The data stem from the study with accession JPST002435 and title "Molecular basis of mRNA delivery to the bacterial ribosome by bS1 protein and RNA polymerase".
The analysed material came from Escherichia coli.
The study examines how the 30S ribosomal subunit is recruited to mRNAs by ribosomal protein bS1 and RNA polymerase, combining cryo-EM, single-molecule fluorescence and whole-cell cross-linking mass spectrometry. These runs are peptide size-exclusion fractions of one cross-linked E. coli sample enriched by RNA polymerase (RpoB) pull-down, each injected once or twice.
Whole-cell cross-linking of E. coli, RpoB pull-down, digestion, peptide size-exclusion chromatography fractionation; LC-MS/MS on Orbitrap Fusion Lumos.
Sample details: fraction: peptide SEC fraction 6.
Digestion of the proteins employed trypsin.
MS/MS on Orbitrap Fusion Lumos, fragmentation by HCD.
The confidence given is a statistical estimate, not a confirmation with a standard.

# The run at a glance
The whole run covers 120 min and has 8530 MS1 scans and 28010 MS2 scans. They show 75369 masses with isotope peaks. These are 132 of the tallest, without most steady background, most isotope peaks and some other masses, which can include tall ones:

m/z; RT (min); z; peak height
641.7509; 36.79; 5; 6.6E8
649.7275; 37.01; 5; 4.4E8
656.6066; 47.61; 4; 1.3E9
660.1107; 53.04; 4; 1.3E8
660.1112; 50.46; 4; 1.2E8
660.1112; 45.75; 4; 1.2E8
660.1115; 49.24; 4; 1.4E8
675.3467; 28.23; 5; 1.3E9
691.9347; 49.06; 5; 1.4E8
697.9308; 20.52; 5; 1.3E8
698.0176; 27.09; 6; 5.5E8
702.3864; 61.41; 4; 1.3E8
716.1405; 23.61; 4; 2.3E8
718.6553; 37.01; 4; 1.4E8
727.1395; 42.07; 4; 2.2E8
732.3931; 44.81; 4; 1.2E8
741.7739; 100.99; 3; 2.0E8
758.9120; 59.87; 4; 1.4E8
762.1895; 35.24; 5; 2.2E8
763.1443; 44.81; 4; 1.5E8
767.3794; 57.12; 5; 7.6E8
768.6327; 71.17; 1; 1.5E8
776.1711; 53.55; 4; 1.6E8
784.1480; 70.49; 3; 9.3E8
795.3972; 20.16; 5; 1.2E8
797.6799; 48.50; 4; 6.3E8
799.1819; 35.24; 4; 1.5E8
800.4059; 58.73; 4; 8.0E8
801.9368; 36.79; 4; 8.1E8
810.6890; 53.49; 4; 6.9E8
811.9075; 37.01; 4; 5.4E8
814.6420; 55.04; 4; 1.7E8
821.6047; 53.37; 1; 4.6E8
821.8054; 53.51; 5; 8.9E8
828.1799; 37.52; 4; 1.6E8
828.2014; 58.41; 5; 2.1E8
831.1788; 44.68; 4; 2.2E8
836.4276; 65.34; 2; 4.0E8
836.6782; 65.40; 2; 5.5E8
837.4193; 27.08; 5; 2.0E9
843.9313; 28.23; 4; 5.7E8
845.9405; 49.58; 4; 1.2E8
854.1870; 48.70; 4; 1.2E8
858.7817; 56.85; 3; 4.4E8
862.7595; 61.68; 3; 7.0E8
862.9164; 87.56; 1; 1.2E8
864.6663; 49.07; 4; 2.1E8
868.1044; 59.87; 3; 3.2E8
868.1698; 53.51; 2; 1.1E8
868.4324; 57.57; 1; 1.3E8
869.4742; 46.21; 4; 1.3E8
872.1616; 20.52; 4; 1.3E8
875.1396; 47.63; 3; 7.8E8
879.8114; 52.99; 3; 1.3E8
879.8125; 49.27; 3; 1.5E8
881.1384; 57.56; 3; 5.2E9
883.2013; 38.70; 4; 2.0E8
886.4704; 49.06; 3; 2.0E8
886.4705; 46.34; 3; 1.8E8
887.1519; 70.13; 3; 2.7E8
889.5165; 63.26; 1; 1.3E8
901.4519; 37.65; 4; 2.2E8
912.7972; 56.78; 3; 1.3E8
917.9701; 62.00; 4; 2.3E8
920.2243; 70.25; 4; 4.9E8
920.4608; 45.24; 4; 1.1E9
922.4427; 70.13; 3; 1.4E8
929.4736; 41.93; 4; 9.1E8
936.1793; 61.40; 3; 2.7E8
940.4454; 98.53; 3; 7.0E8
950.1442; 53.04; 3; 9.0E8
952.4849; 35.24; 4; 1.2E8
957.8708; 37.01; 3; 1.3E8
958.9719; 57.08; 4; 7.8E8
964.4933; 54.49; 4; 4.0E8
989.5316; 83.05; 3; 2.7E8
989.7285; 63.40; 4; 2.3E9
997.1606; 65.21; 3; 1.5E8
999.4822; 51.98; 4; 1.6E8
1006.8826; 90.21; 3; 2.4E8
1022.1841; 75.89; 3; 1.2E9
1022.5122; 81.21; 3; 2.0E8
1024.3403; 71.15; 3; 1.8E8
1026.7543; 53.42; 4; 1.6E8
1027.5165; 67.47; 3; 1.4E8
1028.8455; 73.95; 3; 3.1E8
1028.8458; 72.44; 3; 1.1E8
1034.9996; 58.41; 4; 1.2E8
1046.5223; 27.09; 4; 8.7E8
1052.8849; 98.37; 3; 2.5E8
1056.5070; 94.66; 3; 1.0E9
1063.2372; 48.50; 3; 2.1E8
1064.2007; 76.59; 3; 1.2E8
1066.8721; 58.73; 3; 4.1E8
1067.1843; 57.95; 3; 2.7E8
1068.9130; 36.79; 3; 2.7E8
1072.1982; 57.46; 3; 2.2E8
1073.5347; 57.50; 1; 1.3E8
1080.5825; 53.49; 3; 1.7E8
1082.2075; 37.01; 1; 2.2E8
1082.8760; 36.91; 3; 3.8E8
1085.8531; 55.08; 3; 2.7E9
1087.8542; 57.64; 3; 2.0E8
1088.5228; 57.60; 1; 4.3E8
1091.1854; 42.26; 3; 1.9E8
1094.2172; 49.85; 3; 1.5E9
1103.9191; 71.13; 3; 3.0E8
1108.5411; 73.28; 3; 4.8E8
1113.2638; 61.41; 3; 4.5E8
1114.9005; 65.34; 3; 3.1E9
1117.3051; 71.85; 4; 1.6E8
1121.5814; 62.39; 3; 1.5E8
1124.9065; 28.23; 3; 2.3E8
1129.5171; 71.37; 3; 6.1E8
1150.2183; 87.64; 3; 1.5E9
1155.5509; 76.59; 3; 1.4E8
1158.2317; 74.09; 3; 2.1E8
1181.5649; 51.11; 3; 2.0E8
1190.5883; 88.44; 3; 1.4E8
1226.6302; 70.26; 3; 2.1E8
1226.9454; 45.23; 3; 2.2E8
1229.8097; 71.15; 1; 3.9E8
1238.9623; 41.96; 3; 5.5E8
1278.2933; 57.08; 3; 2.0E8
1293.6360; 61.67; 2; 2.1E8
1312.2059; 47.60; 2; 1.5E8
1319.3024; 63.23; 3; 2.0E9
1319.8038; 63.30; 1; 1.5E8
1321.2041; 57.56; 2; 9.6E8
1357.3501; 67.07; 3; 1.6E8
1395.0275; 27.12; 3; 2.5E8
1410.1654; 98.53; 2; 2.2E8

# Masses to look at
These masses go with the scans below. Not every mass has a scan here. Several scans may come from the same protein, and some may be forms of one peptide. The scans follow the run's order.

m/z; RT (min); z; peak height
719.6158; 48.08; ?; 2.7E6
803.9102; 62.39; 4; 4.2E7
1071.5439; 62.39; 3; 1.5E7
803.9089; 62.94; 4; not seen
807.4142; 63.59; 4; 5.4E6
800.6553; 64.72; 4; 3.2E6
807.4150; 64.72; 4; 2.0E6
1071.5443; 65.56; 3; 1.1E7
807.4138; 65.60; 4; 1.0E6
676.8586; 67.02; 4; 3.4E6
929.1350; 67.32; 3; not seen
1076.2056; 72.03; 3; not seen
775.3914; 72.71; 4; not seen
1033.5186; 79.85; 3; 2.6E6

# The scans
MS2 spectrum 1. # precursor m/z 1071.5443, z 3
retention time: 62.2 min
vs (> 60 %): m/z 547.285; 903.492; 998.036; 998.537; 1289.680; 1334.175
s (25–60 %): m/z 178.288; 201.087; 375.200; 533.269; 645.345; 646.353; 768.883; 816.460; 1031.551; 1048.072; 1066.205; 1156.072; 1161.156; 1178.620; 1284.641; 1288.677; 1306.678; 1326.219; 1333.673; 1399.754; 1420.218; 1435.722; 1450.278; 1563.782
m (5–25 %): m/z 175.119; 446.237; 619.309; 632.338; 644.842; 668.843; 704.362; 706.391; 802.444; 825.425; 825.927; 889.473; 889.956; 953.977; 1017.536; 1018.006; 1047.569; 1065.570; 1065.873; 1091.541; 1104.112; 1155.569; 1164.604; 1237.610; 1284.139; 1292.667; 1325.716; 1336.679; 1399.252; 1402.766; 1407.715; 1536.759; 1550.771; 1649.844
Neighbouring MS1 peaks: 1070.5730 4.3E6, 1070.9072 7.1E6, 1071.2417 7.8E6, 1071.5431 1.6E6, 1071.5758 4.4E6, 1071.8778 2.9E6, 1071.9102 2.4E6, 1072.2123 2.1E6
Peak annotations:
ion	m/z
y1	175.119
y3	375.200
y4	446.237
y5	547.285
y6	646.353
y8	816.460
y9	903.492
y10	1031.551
y11	1178.620
y12	1306.678
y13	1435.722
y14	1563.782
b11	1237.610
b11++	619.309
b12	1336.679
b12++	668.843
b13	1407.715
b13++	704.362
b14	1536.759
b14++	768.883
b15	1649.844
b15++	825.425
b17++	953.977
b18++	1018.006
b19++	1091.541
b20++	1155.569
b23++	1284.139
b24++	1333.673
y12-H2O	1288.677
y12-H2O++	644.842
precursor-NH3+++	1065.873
internal EA	201.087
y12-H2O++ isotope	645.345
b15++ isotope	825.927
precursor-NH3+++ isotope	1066.205
b20++ isotope	1156.072
b23++ isotope	1284.641
b24++ isotope	1334.175
Candidate: KHEIISEAEAEVAEIQEQFQSGLVTAGE(me)R (confidence 0.85); or anything else (confidence 0.15)
Protein: DNA-directed RNA polymerase subunit beta' (rpoC, P0A8T8)

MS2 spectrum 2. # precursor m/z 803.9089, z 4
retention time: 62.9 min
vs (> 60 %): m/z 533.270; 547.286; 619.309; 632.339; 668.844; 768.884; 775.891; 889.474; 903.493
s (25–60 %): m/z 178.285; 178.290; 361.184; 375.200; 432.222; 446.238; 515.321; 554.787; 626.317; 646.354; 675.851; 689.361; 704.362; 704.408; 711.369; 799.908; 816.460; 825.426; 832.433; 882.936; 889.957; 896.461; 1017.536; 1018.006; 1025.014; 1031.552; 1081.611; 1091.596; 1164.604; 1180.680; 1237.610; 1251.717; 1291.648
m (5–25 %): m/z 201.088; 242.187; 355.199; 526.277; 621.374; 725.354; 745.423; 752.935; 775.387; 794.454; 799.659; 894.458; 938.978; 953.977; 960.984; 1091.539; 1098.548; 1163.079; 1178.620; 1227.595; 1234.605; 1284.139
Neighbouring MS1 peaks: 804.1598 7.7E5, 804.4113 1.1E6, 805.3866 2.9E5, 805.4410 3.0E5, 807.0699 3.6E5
Peak annotations: no ion series assigned
Candidate: no peptide assigned

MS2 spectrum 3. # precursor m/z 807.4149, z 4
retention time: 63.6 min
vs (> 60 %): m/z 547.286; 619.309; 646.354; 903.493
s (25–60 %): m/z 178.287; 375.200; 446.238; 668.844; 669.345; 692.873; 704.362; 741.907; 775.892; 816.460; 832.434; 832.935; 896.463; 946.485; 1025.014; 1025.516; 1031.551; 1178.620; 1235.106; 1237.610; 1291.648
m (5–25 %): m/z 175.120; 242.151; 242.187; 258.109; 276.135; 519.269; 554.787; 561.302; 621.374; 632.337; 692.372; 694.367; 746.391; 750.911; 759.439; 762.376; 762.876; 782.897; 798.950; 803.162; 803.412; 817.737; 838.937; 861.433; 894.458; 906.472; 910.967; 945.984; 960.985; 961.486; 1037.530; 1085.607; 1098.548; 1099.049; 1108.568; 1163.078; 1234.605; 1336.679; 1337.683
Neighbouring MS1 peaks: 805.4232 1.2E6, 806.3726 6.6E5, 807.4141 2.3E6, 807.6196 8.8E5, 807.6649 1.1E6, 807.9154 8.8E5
Against scan 1, the neutral mass is about 14.02 Da heavier. Recurring here: that scan's y3, y4, y5, y6, y8, y9, y10 and y11. Moved by the same mass, divided by the ion's charge: scan 1's b14++ to 775.892, b15++ to 832.434, b17++ to 960.985, b18++ to 1025.014, b19++ to 1098.548.
Peak annotations:
ion	m/z
y1	175.120
y3	375.200
y4	446.238
y5	547.286
y6	646.354
y7	759.439
y8	816.460
y9	903.493
y10	1031.551
y11	1178.620
y15++	838.937
y17++	945.984
b5	621.374
b9	1037.530
b9++	519.269
b10	1108.568
b10++	554.787
b11	1237.610
b11++	619.309
b12	1336.679
b12++	668.844
b13++	704.362
b14++	775.892
b15++	832.434
b16++	896.463
b17++	960.985
b18++	1025.014
b19++	1098.548
b22++	1234.605
precursor-NH3++++	803.162
internal IQ	242.151
internal QE	258.109
internal QF	276.135
b12++ isotope	669.345
precursor-NH3++++ isotope	803.412
b15++ isotope	832.935
y17++ isotope	946.485
b17++ isotope	961.486
b18++ isotope	1025.516
b19++ isotope	1099.049
b22++ isotope	1235.106
b12 isotope	1337.683
Candidate: KHEIISEAEAEVAE(me)IQEQFQSGLVTAGE(me)R (confidence 0.90)
Protein: DNA-directed RNA polymerase subunit beta' (rpoC, P0A8T8)

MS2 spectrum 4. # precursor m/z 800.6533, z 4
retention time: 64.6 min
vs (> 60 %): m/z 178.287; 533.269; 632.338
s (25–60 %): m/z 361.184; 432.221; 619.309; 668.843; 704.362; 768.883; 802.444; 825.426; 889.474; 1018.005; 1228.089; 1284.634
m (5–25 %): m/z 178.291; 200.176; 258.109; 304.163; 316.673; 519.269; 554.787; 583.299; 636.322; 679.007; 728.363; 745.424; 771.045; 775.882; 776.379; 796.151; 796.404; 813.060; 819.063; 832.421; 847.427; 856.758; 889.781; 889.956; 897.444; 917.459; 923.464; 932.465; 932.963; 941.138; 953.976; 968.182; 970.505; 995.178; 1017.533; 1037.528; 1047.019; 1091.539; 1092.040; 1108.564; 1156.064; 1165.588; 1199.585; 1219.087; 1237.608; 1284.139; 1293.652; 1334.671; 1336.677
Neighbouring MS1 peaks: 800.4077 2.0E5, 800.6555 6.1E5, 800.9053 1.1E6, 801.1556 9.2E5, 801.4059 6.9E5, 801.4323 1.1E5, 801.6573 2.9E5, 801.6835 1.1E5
Compared with scan 1, the neutral mass is about 13.03 Da lighter. Shared peaks include scan 1's b12, b12++, b13++, b14++, b15++, b17++, b18++ and b19++. Shifted by that mass: scan 1's y11 to 1165.588, y12 to 1293.652.
Peak annotations:
ion	m/z
y2	304.163
y3	361.184
y4	432.221
y5	533.269
y6	632.338
y6++	316.673
y7	745.424
y8	802.444
y9	889.474
y11	1165.588
y11++	583.299
y12	1293.652
y14++	775.882
y15++	832.421
y17++	932.465
b9	1037.528
b9++	519.269
b10	1108.564
b10++	554.787
b11	1237.608
b11++	619.309
b12	1336.677
b12++	668.843
b13++	704.362
b14++	768.883
b15++	825.426
b17++	953.976
b17+++	636.322
b18++	1018.005
b18+++	679.007
b19++	1091.539
b20++	1156.064
b20+++	771.045
b21++	1199.585
b22++	1228.089
b22+++	819.063
b23++	1284.634
b23+++	856.758
b24+++	889.781
b25+++	923.464
b22-H2O++	1219.087
precursor-H2O++++	796.151
internal QE	258.109
y14++ isotope	776.379
precursor-H2O++++ isotope	796.404
y17++ isotope	932.963
b19++ isotope	1092.040
Candidate: KHEIISEAEAEVAEIQEQFQ(deam)SGLVTAGER (confidence 0.60); or anything else (confidence 0.40)
Protein: DNA-directed RNA polymerase subunit beta' (rpoC, P0A8T8), if the peptide is right

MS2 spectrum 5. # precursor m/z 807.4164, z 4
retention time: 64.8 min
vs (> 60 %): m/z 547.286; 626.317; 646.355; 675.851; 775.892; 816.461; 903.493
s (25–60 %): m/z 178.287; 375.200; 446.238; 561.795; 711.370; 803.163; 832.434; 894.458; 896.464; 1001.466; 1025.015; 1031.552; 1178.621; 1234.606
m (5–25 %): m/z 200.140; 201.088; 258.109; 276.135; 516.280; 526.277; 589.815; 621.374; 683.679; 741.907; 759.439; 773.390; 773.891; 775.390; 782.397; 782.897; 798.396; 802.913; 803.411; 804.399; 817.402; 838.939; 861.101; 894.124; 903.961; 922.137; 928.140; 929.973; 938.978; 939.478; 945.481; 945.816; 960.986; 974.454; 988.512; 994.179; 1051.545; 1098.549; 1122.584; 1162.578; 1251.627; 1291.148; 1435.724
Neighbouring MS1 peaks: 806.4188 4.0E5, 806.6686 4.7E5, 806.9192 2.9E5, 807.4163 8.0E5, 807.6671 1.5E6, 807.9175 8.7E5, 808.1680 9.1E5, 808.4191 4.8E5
Peak annotations:
ion	m/z
y3	375.200
y4	446.238
y5	547.286
y6	646.355
y7	759.439
y8	816.461
y9	903.493
y10	1031.552
y10++	516.280
y11	1178.621
y11++	589.815
y13	1435.724
y14++	782.397
y15++	838.939
y17++	938.978
y18++	988.512
b5	621.374
b9	1051.545
b9++	526.277
b10	1122.584
b10++	561.795
b11	1251.627
b11++	626.317
b12++	675.851
b13++	711.370
b14++	775.892
b15++	832.434
b16++	896.464
b17++	960.986
b18++	1025.015
b18+++	683.679
b19++	1098.549
b20++	1162.578
b20+++	775.390
b21+++	804.399
b22++	1234.606
b23++	1291.148
b23+++	861.101
b24+++	894.124
y14-H2O++	773.390
y16-H2O++	894.458
y17-H2O++	929.973
precursor-H2O++++	802.913
precursor-NH3++++	803.163
internal AE	201.088
internal QE	258.109
internal QF	276.135
y14-H2O++ isotope	773.891
y14++ isotope	782.897
precursor-NH3++++ isotope	803.411
y17++ isotope	939.478
Candidate: KHEIISE(me)AEAEVAEIQEQFQSGLVTAGE(me)R (confidence 0.35); or KHEIISEAE(me)AEVAEIQEQFQSGLVTAGE(me)R (confidence 0.35); or KHE(me)IISEAEAEVAEIQEQFQSGLVTAGE(me)R (confidence 0.10); or anything else (confidence 0.20)
Protein: DNA-directed RNA polymerase subunit beta' (rpoC, P0A8T8), if the peptide is right

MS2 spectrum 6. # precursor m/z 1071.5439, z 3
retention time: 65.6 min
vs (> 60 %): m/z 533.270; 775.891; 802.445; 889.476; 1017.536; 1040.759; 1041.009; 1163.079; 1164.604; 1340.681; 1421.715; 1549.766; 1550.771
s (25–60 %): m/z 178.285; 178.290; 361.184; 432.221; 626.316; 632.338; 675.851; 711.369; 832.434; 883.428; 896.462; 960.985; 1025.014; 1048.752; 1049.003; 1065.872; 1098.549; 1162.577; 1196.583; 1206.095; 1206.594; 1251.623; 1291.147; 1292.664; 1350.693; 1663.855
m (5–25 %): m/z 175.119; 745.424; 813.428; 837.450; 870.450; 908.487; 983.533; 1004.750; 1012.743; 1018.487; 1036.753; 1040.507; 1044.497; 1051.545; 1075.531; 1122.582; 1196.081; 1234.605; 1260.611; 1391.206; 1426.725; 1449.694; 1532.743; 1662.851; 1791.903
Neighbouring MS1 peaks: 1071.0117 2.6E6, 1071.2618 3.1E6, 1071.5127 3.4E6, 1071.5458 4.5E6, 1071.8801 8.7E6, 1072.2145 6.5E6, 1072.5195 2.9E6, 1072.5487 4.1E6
Against scan 3, the neutral mass is about 14.02 Da lighter. Shared peaks include scan 3's b14++, b15++, b16++, b17++, b18++, b19++, b22++ and y1. Shifted by that mass: scan 3's y3 to 361.184, y4 to 432.221, y5 to 533.270, y6 to 632.338, y7 to 745.424.
Peak annotations:
ion	m/z
y1	175.119
y3	361.184
y4	432.221
y5	533.270
y6	632.338
y7	745.424
y8	802.445
y9	889.476
y10	1017.536
y11	1164.604
y12	1292.664
y14	1549.766
y15	1662.851
b7	837.450
b8	908.487
b9	1051.545
b10	1122.582
b11	1251.623
b11++	626.316
b12	1350.693
b12++	675.851
b13++	711.369
b14	1550.771
b14++	775.891
b15	1663.855
b15++	832.434
b16	1791.903
b16++	896.462
b17++	960.985
b18++	1025.014
b19++	1098.549
b20++	1162.577
b21++	1206.095
b22++	1234.605
b23++	1291.147
b24++	1340.681
b25++	1391.206
b26++	1426.725
precursor-NH3+++	1065.872
b20++ isotope	1163.079
b21++ isotope	1206.594
Candidate: KHEIISEAE(me)AEVAEIQEQFQSGLVTAGER (confidence 0.85); or anything else (confidence 0.15)
Protein: DNA-directed RNA polymerase subunit beta' (rpoC, P0A8T8)

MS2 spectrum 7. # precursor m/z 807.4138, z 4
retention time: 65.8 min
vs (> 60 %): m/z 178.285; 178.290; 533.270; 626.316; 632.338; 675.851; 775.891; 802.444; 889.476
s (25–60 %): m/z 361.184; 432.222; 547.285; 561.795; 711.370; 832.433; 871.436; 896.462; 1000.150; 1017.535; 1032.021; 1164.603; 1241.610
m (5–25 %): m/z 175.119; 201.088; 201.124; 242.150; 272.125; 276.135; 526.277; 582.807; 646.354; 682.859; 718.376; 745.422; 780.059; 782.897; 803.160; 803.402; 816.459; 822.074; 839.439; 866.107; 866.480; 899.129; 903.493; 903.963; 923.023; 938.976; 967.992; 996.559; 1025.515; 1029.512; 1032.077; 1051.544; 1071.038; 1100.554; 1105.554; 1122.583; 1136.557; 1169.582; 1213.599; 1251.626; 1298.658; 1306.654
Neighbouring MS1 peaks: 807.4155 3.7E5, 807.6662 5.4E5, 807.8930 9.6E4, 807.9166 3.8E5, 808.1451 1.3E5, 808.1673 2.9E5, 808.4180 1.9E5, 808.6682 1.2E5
Peak annotations:
ion	m/z
y1	175.119
y3	361.184
y4	432.222
y5	533.270
y6	632.338
y7	745.422
y8	802.444
y9	889.476
y10	1017.535
y11	1164.603
y11++	582.807
y17++	938.976
b9	1051.544
b9++	526.277
b10	1122.583
b10++	561.795
b11	1251.626
b11++	626.316
b12++	675.851
b13++	711.370
b14++	775.891
b15++	832.433
b16++	896.462
b17++	967.992
b18++	1032.021
b19++	1105.554
b20++	1169.582
b20+++	780.059
b22++	1241.610
precursor-NH3++++	803.160
internal EA	201.088
internal IS	201.124
internal IQ	242.150
internal QE(me)	272.125
internal QF	276.135
Candidate: KHEIISEAE(me)AEVAEIQE(me)QFQSGLVTAGER (confidence 0.25); or KHEIISE(me)AEAEVAEIQE(me)QFQSGLVTAGER (confidence 0.25); or KHE(me)IISEAEAEVAEIQE(me)QFQSGLVTAGER (confidence 0.25); or K(me)HEIISEAEAEVAEIQE(me)QFQSGLVTAGER (confidence 0.05); or anything else (confidence 0.20)
Protein: DNA-directed RNA polymerase subunit beta' (rpoC, P0A8T8)

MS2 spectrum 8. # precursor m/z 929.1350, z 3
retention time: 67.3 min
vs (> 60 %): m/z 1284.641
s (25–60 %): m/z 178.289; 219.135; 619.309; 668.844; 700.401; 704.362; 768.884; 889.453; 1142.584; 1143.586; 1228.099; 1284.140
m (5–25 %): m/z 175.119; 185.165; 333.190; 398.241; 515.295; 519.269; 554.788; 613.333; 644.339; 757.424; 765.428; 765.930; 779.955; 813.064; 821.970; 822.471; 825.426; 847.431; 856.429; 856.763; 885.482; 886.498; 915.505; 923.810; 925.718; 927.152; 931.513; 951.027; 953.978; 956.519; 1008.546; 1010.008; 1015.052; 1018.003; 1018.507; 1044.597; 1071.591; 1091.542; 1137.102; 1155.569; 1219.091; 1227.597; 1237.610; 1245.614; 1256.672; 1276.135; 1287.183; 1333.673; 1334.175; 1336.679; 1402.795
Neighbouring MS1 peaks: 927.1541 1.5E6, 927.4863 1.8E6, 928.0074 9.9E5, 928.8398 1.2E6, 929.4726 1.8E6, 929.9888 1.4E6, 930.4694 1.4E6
Compared with scan 1, the neutral mass is about 427.23 Da lighter. The peaks in common include scan 1's b14++, b15++, b17++, b18++, b19++, b20++, b23++ and b24++.
Peak annotations:
ion	m/z
y2	219.135
b9++	519.269
b10++	554.788
b11	1237.610
b11++	619.309
b12	1336.679
b12++	668.844
b13++	704.362
b14++	768.884
b15++	825.426
b16++	889.453
b17++	953.978
b18++	1018.003
b19++	1091.542
b20++	1155.569
b22++	1227.597
b23++	1284.140
b24++	1333.673
b22-NH3++	1219.091
b18++ isotope	1018.507
b22++ isotope	1228.099
b23++ isotope	1284.641
b24++ isotope	1334.175
Candidate: KHEIISEAEAEVAEIQEQFQSGLVT (confidence 0.99)
Protein: DNA-directed RNA polymerase subunit beta' (rpoC, P0A8T8)

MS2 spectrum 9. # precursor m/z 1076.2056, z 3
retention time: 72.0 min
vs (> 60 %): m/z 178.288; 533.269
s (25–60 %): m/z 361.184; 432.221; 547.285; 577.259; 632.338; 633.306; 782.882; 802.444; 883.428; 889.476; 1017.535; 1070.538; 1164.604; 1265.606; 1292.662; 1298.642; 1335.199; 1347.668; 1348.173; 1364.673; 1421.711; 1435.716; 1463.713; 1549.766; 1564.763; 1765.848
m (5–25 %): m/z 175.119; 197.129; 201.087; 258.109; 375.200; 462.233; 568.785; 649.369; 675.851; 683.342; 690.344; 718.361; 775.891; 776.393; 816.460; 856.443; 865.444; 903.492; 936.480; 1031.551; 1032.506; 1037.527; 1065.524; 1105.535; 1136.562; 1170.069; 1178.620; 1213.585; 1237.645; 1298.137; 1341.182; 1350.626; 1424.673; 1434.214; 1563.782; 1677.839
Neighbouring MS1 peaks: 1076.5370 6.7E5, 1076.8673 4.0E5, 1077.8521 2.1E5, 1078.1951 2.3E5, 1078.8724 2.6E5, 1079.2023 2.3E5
Relative to scan 6, the neutral mass is about 13.99 Da heavier. Recurring here: that scan's y5, y6, y8, y9, y10, y11, y12 and y14. Moved by the same mass, divided by the ion's charge: scan 6's b9 to 1065.524, b10 to 1136.562, b11 to 1265.606, b11++ to 633.306, b12 to 1364.673.
Peak annotations:
ion	m/z
y1	175.119
y3	361.184
y4	432.221
y5	533.269
y6	632.338
y8	802.444
y9	889.476
y10	1017.535
y11	1164.604
y12	1292.662
y13	1421.711
y14	1549.766
b5	649.369
b7	865.444
b8	936.480
b9	1065.524
b10	1136.562
b10++	568.785
b11	1265.606
b11++	633.306
b12	1364.673
b13	1435.716
b13++	718.361
b14	1564.763
b14++	782.882
b15	1677.839
b19++	1105.535
b23++	1298.137
b24++	1347.668
a9	1037.527
internal EA	201.087
internal QE	258.109
b23++ isotope	1298.642
b24++ isotope	1348.173
Candidate: K(fo)HEIISEAEAEVAEIQEQFQSGLVTAGER (confidence 0.90)
Protein: DNA-directed RNA polymerase subunit beta' (rpoC, P0A8T8)

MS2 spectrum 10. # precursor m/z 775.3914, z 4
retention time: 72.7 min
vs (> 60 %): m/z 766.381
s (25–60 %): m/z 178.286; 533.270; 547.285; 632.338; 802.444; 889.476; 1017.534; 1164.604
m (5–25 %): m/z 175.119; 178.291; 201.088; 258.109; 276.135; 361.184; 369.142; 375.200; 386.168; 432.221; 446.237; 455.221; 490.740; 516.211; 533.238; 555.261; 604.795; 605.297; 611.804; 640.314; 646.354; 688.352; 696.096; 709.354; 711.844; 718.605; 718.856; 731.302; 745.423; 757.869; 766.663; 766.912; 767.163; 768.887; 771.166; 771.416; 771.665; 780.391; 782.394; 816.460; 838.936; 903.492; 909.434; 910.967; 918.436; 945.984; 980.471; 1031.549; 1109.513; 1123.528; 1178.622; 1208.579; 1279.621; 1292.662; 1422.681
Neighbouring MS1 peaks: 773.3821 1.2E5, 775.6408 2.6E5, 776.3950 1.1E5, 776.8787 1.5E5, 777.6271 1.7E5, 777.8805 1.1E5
Relative to scan 6, this peptide measures about 114.07 Da lighter. Recurring here: that scan's y5, y6, y7, y8, y9, y10, y11 and y12.
Peak annotations:
ion	m/z
y1	175.119
y3	361.184
y4	432.221
y5	533.270
y6	632.338
y7	745.423
y8	802.444
y9	889.476
y10	1017.534
y11	1164.604
y12	1292.662
y14++	782.394
y15++	838.936
y17++	945.984
b6	709.354
b7	780.391
b8	909.434
b8++	455.221
b9	980.471
b9++	490.740
b10	1109.513
b10++	555.261
b11	1208.579
b11++	604.795
b12	1279.621
b12++	640.314
b13	1422.681
b13++	711.844
internal EA	201.088
internal AGE	258.109
internal QF	276.135
b11++ isotope	605.297
Candidate: HEIISEAEAEVAE(me)IQE(me)QFQSGLVTAGER (confidence 0.90)
Protein: DNA-directed RNA polymerase subunit beta' (rpoC, P0A8T8)

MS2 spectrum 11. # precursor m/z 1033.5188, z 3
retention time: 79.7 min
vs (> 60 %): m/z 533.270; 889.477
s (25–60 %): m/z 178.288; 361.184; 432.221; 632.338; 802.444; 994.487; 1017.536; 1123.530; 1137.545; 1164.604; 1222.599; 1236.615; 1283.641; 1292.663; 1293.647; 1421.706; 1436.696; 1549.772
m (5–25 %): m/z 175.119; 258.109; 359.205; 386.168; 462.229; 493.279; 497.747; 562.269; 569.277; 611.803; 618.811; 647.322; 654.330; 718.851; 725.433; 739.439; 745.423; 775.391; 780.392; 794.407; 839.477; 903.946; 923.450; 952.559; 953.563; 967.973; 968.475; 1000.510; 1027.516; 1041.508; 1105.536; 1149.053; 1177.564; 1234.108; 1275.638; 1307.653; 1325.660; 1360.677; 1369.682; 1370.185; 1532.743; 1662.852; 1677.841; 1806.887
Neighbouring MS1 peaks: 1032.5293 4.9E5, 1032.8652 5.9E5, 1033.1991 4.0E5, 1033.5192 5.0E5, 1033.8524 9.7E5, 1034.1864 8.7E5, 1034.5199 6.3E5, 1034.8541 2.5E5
Peak annotations:
ion	m/z
y1	175.119
y3	361.184
y4	432.221
y5	533.270
y6	632.338
y7	745.423
y8	802.444
y9	889.477
y10	1017.536
y11	1164.604
y12	1292.663
y13	1421.706
y15	1662.852
b4	493.279
b7	794.407
b8	923.450
b8++	462.229
b9	994.487
b9++	497.747
b10	1137.545
b10++	569.277
b11	1236.615
b11++	618.811
b12	1307.653
b12++	654.330
b13	1436.696
b13++	718.851
b14	1549.772
b14++	775.391
b15	1677.841
b16	1806.887
b16++	903.946
b17++	967.973
b18++	1041.508
b19++	1105.536
b20++	1149.053
b21++	1177.564
b22++	1234.108
b23++	1283.641
b25++	1369.682
y10-NH3	1000.510
y12-NH3	1275.638
y14-NH3	1532.743
b24-NH3++	1325.660
b25-H2O++	1360.677
precursor-H2O+++	1027.516
internal QE	258.109
internal QEQ	386.168
b17++ isotope	968.475
b25++ isotope	1370.185
Candidate: HEIISE(me)AEAE(me)VAEIQEQFQSGLVTAGER (confidence 0.35); or HEIISEAE(me)AE(me)VAEIQEQFQSGLVTAGER (confidence 0.35); or HEIISE(me)AEAEVAE(me)IQEQFQSGLVTAGER (confidence 0.05); or HEIISEAE(me)AEVAE(me)IQEQFQSGLVTAGER (confidence 0.05); or anything else (confidence 0.20)
Protein: DNA-directed RNA polymerase subunit beta' (rpoC, P0A8T8)

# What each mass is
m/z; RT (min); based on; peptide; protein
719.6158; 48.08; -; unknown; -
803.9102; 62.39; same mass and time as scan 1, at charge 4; KHEIISEAEAEVAEIQEQFQSGLVTAGE(me)R; rpoC
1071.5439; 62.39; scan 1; KHEIISEAEAEVAEIQEQFQSGLVTAGE(me)R; rpoC
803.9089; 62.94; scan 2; unknown; -
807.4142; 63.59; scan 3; KHEIISEAEAEVAE(me)IQEQFQSGLVTAGE(me)R; rpoC
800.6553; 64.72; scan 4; KHEIISEAEAEVAEIQEQFQ(deam)SGLVTAGER (uncertain); rpoC, if the peptide is right
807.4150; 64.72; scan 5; KHEIISE(me)AEAEVAEIQEQFQSGLVTAGE(me)R (only a guess); rpoC, if the peptide is right
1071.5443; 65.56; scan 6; KHEIISEAE(me)AEVAEIQEQFQSGLVTAGER; rpoC
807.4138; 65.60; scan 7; KHEIISEAE(me)AEVAEIQE(me)QFQSGLVTAGER (site uncertain); rpoC
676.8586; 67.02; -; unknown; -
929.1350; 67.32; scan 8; KHEIISEAEAEVAEIQEQFQSGLVT; rpoC
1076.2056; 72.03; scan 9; K(fo)HEIISEAEAEVAEIQEQFQSGLVTAGER; rpoC
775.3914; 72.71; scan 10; HEIISEAEAEVAE(me)IQE(me)QFQSGLVTAGER; rpoC
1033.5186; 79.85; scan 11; HEIISE(me)AEAE(me)VAEIQEQFQSGLVTAGER (site uncertain); rpoC

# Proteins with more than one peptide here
- Scans 1, 3, 6, 7, 8, 9, 10 and 11: 3 peptides of DNA-directed RNA polymerase subunit beta' (rpoC, P0A8T8). These scans cover residues 650-678 of its 1407 residues. Scans 4 and 5 may belong here too.